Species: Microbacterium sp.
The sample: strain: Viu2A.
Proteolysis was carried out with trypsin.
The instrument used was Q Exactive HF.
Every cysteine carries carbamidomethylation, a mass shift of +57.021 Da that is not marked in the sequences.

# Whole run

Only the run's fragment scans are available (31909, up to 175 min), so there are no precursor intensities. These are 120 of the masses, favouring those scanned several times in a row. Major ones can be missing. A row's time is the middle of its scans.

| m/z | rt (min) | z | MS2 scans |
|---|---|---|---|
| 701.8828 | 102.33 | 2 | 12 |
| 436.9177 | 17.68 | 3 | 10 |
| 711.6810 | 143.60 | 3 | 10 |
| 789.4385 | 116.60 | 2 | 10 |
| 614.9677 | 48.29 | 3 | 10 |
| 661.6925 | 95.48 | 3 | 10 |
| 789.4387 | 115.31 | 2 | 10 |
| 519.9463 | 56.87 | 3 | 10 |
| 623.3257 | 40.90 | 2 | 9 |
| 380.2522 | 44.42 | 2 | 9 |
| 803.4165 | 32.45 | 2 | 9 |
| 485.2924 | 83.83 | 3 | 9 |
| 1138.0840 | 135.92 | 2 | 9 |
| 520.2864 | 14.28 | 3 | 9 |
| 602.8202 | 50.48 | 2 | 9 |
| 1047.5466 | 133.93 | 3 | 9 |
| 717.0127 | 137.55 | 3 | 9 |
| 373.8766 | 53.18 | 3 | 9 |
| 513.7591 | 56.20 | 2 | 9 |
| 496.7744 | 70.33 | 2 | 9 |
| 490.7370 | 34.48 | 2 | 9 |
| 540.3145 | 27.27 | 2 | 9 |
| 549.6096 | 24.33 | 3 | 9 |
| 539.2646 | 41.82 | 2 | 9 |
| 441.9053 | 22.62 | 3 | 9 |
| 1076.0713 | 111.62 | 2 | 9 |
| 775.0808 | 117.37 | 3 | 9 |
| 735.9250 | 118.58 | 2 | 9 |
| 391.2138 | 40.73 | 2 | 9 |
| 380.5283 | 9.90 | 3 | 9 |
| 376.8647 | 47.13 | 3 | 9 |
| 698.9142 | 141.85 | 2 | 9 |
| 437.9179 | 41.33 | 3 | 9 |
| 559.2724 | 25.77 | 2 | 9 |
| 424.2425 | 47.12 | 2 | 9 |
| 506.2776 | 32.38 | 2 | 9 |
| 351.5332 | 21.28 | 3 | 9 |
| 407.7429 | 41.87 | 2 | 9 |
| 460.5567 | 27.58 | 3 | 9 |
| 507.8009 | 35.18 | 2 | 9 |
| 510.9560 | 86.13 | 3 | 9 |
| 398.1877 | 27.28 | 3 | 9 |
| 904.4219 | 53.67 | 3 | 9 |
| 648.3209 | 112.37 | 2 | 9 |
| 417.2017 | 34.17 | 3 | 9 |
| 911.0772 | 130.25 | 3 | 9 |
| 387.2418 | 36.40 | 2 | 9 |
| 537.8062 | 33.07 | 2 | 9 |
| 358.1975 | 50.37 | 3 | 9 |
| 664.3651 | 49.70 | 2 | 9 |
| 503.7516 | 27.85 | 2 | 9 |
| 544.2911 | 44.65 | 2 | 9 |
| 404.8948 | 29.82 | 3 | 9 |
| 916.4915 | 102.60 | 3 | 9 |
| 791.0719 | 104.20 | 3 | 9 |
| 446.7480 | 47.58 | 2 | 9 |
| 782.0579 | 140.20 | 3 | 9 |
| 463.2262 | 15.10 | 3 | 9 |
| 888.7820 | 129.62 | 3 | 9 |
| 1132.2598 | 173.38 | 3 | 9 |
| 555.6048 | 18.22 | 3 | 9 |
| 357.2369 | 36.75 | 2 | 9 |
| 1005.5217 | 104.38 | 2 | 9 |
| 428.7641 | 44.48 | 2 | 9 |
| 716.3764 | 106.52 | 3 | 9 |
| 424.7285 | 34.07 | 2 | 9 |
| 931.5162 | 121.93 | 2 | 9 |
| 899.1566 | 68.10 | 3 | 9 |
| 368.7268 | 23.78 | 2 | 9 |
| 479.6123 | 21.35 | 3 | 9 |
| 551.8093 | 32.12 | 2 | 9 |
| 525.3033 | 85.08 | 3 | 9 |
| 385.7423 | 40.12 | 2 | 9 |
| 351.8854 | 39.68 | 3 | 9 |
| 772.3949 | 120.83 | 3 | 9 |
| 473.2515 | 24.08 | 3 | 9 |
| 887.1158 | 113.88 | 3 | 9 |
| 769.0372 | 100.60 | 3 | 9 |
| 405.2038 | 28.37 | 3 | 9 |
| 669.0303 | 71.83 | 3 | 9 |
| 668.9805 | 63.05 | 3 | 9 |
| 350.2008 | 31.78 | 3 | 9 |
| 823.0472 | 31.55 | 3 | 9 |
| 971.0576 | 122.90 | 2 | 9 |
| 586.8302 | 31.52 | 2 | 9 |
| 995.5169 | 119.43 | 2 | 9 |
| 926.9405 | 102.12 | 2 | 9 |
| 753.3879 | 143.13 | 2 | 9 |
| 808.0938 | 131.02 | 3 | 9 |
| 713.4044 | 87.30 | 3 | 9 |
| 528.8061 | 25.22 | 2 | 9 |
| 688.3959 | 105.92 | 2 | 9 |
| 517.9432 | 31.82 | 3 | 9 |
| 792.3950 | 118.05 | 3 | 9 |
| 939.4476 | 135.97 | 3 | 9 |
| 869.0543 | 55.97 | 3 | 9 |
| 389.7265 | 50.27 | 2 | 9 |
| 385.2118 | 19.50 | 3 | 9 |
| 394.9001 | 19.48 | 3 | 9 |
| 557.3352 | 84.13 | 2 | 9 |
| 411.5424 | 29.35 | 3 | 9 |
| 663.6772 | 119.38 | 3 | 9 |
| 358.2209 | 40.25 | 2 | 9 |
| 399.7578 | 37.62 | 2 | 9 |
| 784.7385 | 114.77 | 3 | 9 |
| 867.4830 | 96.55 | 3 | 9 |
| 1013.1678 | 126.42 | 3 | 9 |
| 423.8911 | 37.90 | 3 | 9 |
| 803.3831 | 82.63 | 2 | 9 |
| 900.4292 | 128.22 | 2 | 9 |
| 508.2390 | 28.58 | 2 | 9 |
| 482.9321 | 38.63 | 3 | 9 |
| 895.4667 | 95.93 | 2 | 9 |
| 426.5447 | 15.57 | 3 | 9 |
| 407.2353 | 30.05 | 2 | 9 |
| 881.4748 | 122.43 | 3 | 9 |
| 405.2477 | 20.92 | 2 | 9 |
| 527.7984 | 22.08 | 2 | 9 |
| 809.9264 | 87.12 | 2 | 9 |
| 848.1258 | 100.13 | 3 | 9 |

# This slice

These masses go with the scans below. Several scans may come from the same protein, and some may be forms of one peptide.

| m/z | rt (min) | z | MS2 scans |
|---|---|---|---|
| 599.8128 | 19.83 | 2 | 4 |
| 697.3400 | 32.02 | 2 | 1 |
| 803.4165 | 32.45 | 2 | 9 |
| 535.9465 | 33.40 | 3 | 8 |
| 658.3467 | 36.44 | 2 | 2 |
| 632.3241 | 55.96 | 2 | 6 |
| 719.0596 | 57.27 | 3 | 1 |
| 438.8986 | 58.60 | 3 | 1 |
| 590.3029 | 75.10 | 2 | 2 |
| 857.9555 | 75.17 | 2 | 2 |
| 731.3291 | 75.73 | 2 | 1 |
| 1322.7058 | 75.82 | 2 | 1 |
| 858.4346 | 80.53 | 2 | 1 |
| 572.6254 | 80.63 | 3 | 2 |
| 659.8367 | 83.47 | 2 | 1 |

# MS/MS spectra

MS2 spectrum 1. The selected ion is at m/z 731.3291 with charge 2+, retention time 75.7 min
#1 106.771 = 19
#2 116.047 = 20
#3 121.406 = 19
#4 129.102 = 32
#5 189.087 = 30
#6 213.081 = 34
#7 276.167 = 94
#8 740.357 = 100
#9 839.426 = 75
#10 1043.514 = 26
Labelled peaks:
- a(2), 189.087
- y(2), 276.167
- y(6), 740.357
- y(7), 839.426
- y(9), 1043.514
Proposed peptide: DTSDGFVSYVDTR
Estimated confidence: fairly high
Protein: ATP-binding protein (MLI01_01390, A0A4Y4B4Z1, Microbacterium maritypicum)

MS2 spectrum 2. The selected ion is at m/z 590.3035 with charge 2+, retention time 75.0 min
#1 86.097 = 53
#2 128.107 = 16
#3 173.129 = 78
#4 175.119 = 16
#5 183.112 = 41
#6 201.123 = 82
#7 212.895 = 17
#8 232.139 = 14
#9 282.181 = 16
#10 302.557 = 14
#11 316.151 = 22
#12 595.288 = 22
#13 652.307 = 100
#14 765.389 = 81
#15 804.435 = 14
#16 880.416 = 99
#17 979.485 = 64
Labelled peaks:
- L/I immonium, 86.097
- a(2), 173.129
- y(1), 175.119
- b(2)-H2O, 183.112
- b(2), 201.123
- y(2), 232.139
- b(3)-H2O, 282.181
- internal TVD, 316.151
- y(5), 595.288
- y(6), 652.307
- y(7), 765.389
- y(8), 880.416
- y(9), 979.485
Proposed peptide: VTVDLGSFEGR
Estimated confidence: high
Protein: ATP-binding protein (MLI01_01390, A0A4Y4B4Z1, Microbacterium maritypicum)

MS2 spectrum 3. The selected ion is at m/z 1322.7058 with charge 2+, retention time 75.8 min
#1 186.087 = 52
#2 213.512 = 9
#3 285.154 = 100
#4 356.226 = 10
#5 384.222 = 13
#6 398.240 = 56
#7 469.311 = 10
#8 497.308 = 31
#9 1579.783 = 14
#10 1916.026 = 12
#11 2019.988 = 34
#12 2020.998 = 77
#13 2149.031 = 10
Labelled peaks:
- b(2), 186.087
- b(3), 285.154
- b(4), 398.240
- a(5), 469.311
- b(5), 497.308
- y(19), 2019.988
- y(19) 13C, 2020.998
Proposed peptide: GQVIVKPGSVTPHTDFEGTAYILSK
Estimated confidence: low
Protein: Elongation factor Tu (tuf, A0ACD4B3X4, Microbacterium maritypicum), if the peptide is right

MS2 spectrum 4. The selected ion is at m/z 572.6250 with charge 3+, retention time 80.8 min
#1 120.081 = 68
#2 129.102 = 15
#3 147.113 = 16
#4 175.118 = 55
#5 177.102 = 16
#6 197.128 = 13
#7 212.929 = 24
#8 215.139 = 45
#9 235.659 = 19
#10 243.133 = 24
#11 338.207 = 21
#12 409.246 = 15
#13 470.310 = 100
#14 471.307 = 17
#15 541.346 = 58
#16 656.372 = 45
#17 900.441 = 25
Labelled peaks:
- F immonium, 120.081
- y(1), 175.118
- internal PV, 197.128
- a(2), 215.139
- y(4)^2, 235.659
- b(2), 243.133
- b(3)-H2O, 338.207
- b(4)-H2O, 409.246
- y(4), 470.310
- y(5), 541.346
- y(6), 656.372
- y(8), 900.441
Proposed peptide: ELLAGQGFDEDAPVVR
Estimated confidence: fairly high
Protein: Elongation factor Tu (tuf, A0ACD4B3X4, Microbacterium maritypicum)

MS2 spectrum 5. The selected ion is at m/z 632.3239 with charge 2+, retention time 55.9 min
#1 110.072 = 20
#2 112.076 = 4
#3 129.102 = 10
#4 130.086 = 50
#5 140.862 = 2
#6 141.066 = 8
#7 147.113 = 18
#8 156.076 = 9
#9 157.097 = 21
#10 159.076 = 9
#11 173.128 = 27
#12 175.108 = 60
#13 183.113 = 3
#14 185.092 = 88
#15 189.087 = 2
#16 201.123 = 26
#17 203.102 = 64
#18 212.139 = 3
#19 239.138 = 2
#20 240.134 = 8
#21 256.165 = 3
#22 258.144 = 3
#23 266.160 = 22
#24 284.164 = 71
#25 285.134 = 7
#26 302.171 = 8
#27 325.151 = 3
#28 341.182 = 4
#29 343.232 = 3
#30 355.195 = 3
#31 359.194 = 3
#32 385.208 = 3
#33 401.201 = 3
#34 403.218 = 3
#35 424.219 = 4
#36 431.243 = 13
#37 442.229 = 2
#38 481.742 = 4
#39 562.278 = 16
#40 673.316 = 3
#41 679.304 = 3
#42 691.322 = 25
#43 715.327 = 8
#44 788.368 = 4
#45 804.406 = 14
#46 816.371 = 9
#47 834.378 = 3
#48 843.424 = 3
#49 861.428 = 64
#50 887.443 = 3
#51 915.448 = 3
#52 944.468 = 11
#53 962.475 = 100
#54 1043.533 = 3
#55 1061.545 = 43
Labelled peaks:
- H immonium, 110.072
- y(1)-H2O, 129.102
- y(1)-NH3, 130.086
- internal TG-H2O, 141.066
- y(1), 147.113
- internal TG, 159.076
- internal TV-CO, 173.128
- a(2), 175.108
- internal TV-H2O, 183.113
- b(2)-H2O, 185.092
- internal TV, 201.123
- b(2), 203.102
- internal VTG-H2O, 240.134
- internal VTG, 258.144
- y(2)-H2O, 266.160
- internal FH, 285.134
- b(3), 302.171
- internal TVTG, 359.194
- b(4)-H2O, 385.208
- internal TGIE, 401.201
- b(4), 403.218
- y(3), 431.243
- b(5)-H2O, 442.229
- y(8)^2, 481.742
- y(4), 562.278
- y(5)-H2O, 673.316
- y(5), 691.322
- y(6), 804.406
- y(7)-H2O, 843.424
- y(7), 861.428
- y(8)-H2O, 944.468
- y(8), 962.475
- y(9)-H2O, 1043.533
- y(9), 1061.545
Proposed peptide: TTVTGIEMFHK
Estimated confidence: high
Protein: Elongation factor Tu (tuf, A0ACD4B3X4, Microbacterium maritypicum)

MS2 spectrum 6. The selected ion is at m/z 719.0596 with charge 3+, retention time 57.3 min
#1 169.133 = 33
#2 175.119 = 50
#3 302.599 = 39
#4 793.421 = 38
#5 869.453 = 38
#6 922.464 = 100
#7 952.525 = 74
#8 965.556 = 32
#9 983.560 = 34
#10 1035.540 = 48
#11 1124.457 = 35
Labelled peaks:
- y(1), 175.119
- y(6), 793.421
- b(15)-H2O^2, 869.453
- y(7), 922.464
- b(9)-H2O, 965.556
- b(9), 983.560
- y(8), 1035.540
Proposed peptide: QRGITINISHIEYETPKR
Estimated confidence: fairly high
Protein: Elongation factor Tu (tuf, A0ACD4B3X4, Microbacterium maritypicum)

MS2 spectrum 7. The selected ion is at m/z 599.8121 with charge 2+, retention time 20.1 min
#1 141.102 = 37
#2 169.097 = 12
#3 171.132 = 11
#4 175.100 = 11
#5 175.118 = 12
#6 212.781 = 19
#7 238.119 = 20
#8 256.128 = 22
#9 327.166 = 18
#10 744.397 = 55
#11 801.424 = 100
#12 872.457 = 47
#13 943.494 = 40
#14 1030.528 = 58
Labelled peaks:
- a(2), 141.102
- b(2), 169.097
- y(1), 175.118
- b(3)-H2O, 238.119
- b(3), 256.128
- b(4), 327.166
- y(7), 744.397
- y(8), 801.424
- y(9), 872.457
- y(10), 943.494
- y(11), 1030.528
Proposed peptide: APSAAGPTTVGNR
Estimated confidence: high
Protein: ATP-binding protein (MLI01_01390, A0A4Y4B4Z1, Microbacterium maritypicum)

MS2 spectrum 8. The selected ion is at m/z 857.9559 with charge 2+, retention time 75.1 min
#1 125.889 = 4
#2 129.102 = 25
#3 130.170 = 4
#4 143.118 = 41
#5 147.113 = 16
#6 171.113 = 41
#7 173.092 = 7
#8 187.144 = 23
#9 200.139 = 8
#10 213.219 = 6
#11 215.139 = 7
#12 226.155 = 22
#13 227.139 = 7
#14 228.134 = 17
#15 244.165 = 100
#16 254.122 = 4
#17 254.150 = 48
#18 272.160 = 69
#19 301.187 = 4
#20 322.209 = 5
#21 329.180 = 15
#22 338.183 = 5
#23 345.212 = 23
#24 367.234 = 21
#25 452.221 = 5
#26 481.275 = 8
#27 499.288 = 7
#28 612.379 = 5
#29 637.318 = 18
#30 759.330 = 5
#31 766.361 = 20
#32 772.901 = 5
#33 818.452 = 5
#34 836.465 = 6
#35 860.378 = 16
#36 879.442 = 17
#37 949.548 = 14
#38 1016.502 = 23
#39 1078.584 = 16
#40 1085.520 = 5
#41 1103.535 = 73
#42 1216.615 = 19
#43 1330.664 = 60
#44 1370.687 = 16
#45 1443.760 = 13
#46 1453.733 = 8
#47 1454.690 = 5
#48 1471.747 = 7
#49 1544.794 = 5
Labelled peaks:
- y(1)-H2O, 129.102
- a(2), 143.118
- y(1), 147.113
- b(2), 171.113
- internal IT-CO, 187.144
- internal IN-CO, 200.139
- internal IT, 215.139
- y(2)-H2O, 226.155
- y(2)-NH3, 227.139
- internal IN, 228.134
- y(2), 244.165
- b(3)-H2O, 254.150
- b(3), 272.160
- internal TIN, 329.180
- internal ISH, 338.183
- y(3), 345.212
- b(4)-H2O, 367.234
- internal NISH, 452.221
- b(5)-H2O, 481.275
- b(5), 499.288
- b(6), 612.379
- y(5), 637.318
- y(6), 766.361
- y(13)^2, 772.901
- b(8)-H2O, 818.452
- b(8), 836.465
- y(7), 879.442
- b(9), 949.548
- y(8), 1016.502
- b(10), 1078.584
- y(9)-H2O, 1085.520
- y(9), 1103.535
- y(10), 1216.615
- y(11), 1330.664
- b(12), 1370.687
- y(12), 1443.760
- b(13)-H2O, 1453.733
- b(13), 1471.747
- y(13), 1544.794
Proposed peptide: GITINISHIEYETPK
Estimated confidence: high
Protein: Elongation factor Tu (tuf, A0ACD4B3X4, Microbacterium maritypicum)

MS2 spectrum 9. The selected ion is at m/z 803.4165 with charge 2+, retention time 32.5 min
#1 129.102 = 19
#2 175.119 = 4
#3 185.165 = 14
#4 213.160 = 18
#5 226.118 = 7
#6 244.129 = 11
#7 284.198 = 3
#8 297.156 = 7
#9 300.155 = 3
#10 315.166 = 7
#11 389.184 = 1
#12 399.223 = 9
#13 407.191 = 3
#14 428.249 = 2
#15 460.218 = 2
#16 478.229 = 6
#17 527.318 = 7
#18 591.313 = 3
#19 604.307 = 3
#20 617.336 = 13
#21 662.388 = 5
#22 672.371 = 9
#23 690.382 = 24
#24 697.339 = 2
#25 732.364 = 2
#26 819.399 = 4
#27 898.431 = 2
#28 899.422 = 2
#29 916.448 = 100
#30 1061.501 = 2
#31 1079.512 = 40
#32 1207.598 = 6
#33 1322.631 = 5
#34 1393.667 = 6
Labelled peaks:
- y(1), 175.119
- a(2), 185.165
- b(2), 213.160
- internal DK, 244.129
- b(3), 284.198
- internal LAD, 300.155
- internal ADK, 315.166
- b(4), 399.223
- internal DKY, 407.191
- internal LADK, 428.249
- internal ADKY, 478.229
- b(5), 527.318
- y(10)^2, 604.307
- y(5), 617.336
- a(6), 662.388
- b(6)-H2O, 672.371
- b(6), 690.382
- y(12)^2, 697.339
- y(6), 732.364
- y(7), 819.399
- y(8)-H2O, 898.431
- y(8)-NH3, 899.422
- y(8), 916.448
- y(9)-H2O, 1061.501
- y(9), 1079.512
- y(10), 1207.598
- y(11), 1322.631
- y(12), 1393.667
Proposed peptide: VLADKYPSDTNVQR
Estimated confidence: high
Protein: Elongation factor Tu (tuf, A0ACD4B3X4, Microbacterium maritypicum)

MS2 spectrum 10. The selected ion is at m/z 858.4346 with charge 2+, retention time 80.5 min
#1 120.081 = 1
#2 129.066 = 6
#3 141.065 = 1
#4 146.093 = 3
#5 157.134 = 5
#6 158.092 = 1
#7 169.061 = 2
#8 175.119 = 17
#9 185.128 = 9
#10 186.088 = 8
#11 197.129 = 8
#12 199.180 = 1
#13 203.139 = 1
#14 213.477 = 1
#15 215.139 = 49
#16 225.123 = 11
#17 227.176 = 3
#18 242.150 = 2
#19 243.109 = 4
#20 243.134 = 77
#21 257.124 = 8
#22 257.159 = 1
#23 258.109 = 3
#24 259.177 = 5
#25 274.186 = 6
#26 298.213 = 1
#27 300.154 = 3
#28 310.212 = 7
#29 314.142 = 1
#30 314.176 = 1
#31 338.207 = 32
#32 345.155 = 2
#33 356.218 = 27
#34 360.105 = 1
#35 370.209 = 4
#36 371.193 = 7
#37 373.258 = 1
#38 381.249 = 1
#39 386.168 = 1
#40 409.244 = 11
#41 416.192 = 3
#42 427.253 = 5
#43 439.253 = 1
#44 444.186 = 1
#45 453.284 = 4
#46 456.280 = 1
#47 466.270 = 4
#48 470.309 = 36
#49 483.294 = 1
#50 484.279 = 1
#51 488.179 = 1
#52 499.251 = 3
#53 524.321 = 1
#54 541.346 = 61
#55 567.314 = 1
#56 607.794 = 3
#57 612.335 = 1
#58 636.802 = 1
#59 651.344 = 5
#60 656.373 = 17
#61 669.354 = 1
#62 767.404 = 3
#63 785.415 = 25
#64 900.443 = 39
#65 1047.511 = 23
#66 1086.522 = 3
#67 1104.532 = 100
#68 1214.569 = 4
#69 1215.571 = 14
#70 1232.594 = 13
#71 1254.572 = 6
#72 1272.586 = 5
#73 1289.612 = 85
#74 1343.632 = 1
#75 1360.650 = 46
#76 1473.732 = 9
The same neutral mass as scan 4, at another charge and at about the same time. The peaks in common include scan 4's b(2), y(1), y(4), y(5), y(6) and y(8).
Labelled peaks:
- F immonium, 120.081
- internal AG, 129.066
- internal LA-CO, 157.134
- y(1)-NH3, 158.092
- y(1), 175.119
- internal LA, 185.128
- internal GQ, 186.088
- internal PV, 197.129
- internal LL-CO, 199.180
- a(2), 215.139
- b(2)-H2O, 225.123
- internal LL, 227.176
- internal LAG, 242.150
- internal GQG, 243.109
- b(2), 243.134
- internal AGQ, 257.124
- y(2)-NH3, 257.159
- y(2), 274.186
- internal LLA, 298.213
- b(3)-H2O, 338.207
- b(3), 356.218
- internal DED, 360.105
- internal LAGQ, 370.209
- y(3), 373.258
- b(4)-H2O, 409.244
- b(4), 427.253
- y(4)-NH3, 453.284
- a(5), 456.280
- b(5)-H2O, 466.270
- y(4), 470.309
- b(5), 484.279
- y(5)-NH3, 524.321
- y(5), 541.346
- y(11)-H2O^2, 607.794
- b(6), 612.335
- y(12)-NH3^2, 636.802
- b(7)-H2O, 651.344
- y(6), 656.373
- b(7), 669.354
- y(7)-H2O, 767.404
- y(7), 785.415
- y(8), 900.443
- y(9), 1047.511
- y(10)-H2O, 1086.522
- y(10), 1104.532
- y(11)-NH3, 1215.571
- y(11), 1232.594
- y(12)-NH3, 1272.586
- y(12), 1289.612
- y(13), 1360.650
- y(14), 1473.732
Proposed peptide: ELLAGQGFDEDAPVVR
Estimated confidence: high
Protein: Elongation factor Tu (tuf, A0ACD4B3X4, Microbacterium maritypicum)

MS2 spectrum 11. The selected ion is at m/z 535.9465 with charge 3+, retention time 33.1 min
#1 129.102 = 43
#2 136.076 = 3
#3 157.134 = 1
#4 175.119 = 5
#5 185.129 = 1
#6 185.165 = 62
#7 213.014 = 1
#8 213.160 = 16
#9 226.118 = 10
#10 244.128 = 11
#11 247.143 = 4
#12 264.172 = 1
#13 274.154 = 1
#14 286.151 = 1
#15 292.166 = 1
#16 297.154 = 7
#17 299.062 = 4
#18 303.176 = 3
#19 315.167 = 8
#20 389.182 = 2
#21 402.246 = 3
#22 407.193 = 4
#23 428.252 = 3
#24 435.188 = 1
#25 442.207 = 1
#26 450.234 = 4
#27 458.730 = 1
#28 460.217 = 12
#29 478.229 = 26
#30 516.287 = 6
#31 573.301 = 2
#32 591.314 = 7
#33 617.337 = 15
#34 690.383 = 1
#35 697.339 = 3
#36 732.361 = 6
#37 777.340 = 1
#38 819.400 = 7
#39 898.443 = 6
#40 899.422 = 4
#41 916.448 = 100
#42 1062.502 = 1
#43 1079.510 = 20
The same neutral mass as scan 9, in a different charge state. The peaks in common include that scan's b(6), y(1), y(5), y(6), y(7), y(8), y(9) and y(12)^2.
Labelled peaks:
- Y immonium, 136.076
- internal LA-CO, 157.134
- y(1), 175.119
- internal LA, 185.129
- a(2), 185.165
- b(2), 213.160
- internal DK, 244.128
- internal KY-CO, 264.172
- y(2)-NH3, 286.151
- internal KY, 292.166
- y(2), 303.176
- internal ADK, 315.167
- y(3), 402.246
- internal DKY, 407.193
- internal LADK, 428.252
- y(8)^2, 458.730
- internal ADKY, 478.229
- y(4), 516.287
- y(5), 617.337
- b(6), 690.383
- y(12)^2, 697.339
- y(6), 732.361
- y(7), 819.400
- y(8)-H2O, 898.443
- y(8)-NH3, 899.422
- y(8), 916.448
- y(9), 1079.510
Proposed peptide: VLADKYPSDTNVQR
Estimated confidence: high
Protein: Elongation factor Tu (tuf, A0ACD4B3X4, Microbacterium maritypicum)

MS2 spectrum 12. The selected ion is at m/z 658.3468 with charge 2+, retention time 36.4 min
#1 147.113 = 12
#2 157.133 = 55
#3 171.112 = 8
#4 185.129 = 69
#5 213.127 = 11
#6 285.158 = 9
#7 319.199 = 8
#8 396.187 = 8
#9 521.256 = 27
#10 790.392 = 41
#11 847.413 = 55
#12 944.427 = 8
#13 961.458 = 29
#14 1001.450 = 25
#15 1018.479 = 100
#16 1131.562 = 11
Labelled peaks:
- y(1), 147.113
- a(2), 157.133
- internal IG, 171.112
- b(2), 185.129
- y(3), 319.199
- y(5), 521.256
- y(8), 790.392
- y(9), 847.413
- y(10)-NH3, 944.427
- y(10), 961.458
- y(11)-NH3, 1001.450
- y(11), 1018.479
- y(12), 1131.562
Proposed peptide: LAIGNGPTASDTAK
Estimated confidence: high
Protein: ATP-binding protein (MLI01_01390, A0A4Y4B4Z1, Microbacterium maritypicum)

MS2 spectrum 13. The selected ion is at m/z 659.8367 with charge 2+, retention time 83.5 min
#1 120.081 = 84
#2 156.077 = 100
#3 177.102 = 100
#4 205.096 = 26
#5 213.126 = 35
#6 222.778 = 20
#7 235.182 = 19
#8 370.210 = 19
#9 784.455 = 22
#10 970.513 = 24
Labelled peaks:
- F immonium, 120.081
- y(1), 156.077
- a(2), 177.102
- b(2), 205.096
- y(3), 370.210
- y(7), 784.455
- y(9), 970.513
Proposed peptide: GFGSGETISLTLH
Estimated confidence: fairly high
Protein: ATP-binding protein (MLI01_01390, A0A4Y4B4Z1, Microbacterium maritypicum)

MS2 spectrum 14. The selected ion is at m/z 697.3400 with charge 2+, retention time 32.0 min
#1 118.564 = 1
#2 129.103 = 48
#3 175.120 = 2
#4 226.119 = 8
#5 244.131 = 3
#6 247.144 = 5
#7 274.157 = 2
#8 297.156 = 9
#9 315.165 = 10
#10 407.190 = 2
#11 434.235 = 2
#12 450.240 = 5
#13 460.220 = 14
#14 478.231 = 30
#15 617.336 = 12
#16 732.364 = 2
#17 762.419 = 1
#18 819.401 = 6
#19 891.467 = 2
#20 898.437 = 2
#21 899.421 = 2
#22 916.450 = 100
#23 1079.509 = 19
Compared with scan 11, this peptide measures about 212.15 Da lighter. The peaks in common include scan 11's y(1), y(5), y(6), y(7), y(8) and y(9). Shifted by that mass: that scan's b(6) to 478.231 (b(4) here).
Labelled peaks:
- y(1), 175.120
- internal DK, 244.131
- b(3)-H2O, 297.156
- b(3), 315.165
- internal DKY, 407.190
- b(4)-H2O, 460.220
- b(4), 478.231
- y(5), 617.336
- y(6), 732.364
- y(7), 819.401
- y(8)-H2O, 898.437
- y(8)-NH3, 899.421
- y(8), 916.450
- y(9), 1079.509
Proposed peptide: ADKYPSDTNVQR
Estimated confidence: high
Protein: Elongation factor Tu (tuf, A0ACD4B3X4, Microbacterium maritypicum)

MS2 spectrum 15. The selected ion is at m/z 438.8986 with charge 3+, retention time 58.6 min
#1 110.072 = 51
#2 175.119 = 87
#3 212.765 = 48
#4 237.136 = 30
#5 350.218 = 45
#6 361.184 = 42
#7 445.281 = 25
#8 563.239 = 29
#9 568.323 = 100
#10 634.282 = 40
Labelled peaks:
- H immonium, 110.072
- y(1), 175.119
- b(2), 237.136
- b(3), 350.218
- y(3), 361.184
- internal IFAI, 445.281
- y(5), 563.239
- b(5), 568.323
- y(6), 634.282
Proposed peptide: VHIFAIASDGER
Estimated confidence: high
Protein: a variant or close relative of ATP-binding protein (MLI01_01390, A0A4Y4B4Z1, Microbacterium maritypicum)

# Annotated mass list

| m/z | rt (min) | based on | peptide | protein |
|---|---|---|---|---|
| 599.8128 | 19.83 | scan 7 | APSAAGPTTVGNR | ATP-binding protein (A0A4Y4B4Z1) |
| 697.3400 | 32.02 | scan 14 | ADKYPSDTNVQR | tuf |
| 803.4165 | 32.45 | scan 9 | VLADKYPSDTNVQR | tuf |
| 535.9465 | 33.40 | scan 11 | VLADKYPSDTNVQR | tuf |
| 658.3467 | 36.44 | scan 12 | LAIGNGPTASDTAK | ATP-binding protein (A0A4Y4B4Z1) |
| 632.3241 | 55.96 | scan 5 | TTVTGIEMFHK | tuf |
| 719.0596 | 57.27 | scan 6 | QRGITINISHIEYETPKR | tuf |
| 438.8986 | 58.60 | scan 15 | VHIFAIASDGER | a variant or close relative of ATP-binding protein (A0A4Y4B4Z1) |
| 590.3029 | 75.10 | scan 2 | VTVDLGSFEGR | ATP-binding protein (A0A4Y4B4Z1) |
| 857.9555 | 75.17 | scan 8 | GITINISHIEYETPK | tuf |
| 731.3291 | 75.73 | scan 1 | DTSDGFVSYVDTR | ATP-binding protein (A0A4Y4B4Z1) |
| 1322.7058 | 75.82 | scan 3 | GQVIVKPGSVTPHTDFEGTAYILSK (uncertain) | tuf, if the peptide is right |
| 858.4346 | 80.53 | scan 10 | ELLAGQGFDEDAPVVR | tuf |
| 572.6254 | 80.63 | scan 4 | ELLAGQGFDEDAPVVR | tuf |
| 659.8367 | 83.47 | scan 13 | GFGSGETISLTLH | ATP-binding protein (A0A4Y4B4Z1) |

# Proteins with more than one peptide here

- Scans 1, 2, 7, 12, 13 and 15: 6 peptides of ATP-binding protein (MLI01_01390, A0A4Y4B4Z1, Microbacterium maritypicum) or of its close relatives.
- Scans 4, 5, 6, 8, 9, 10, 11 and 14: 6 peptides of Elongation factor Tu (tuf, A0ACD4B3X4, Microbacterium maritypicum). These scans cover residues 35-48, 61-78, 159-174 and 256-266 of its 396 residues. Scan 3 may belong here too.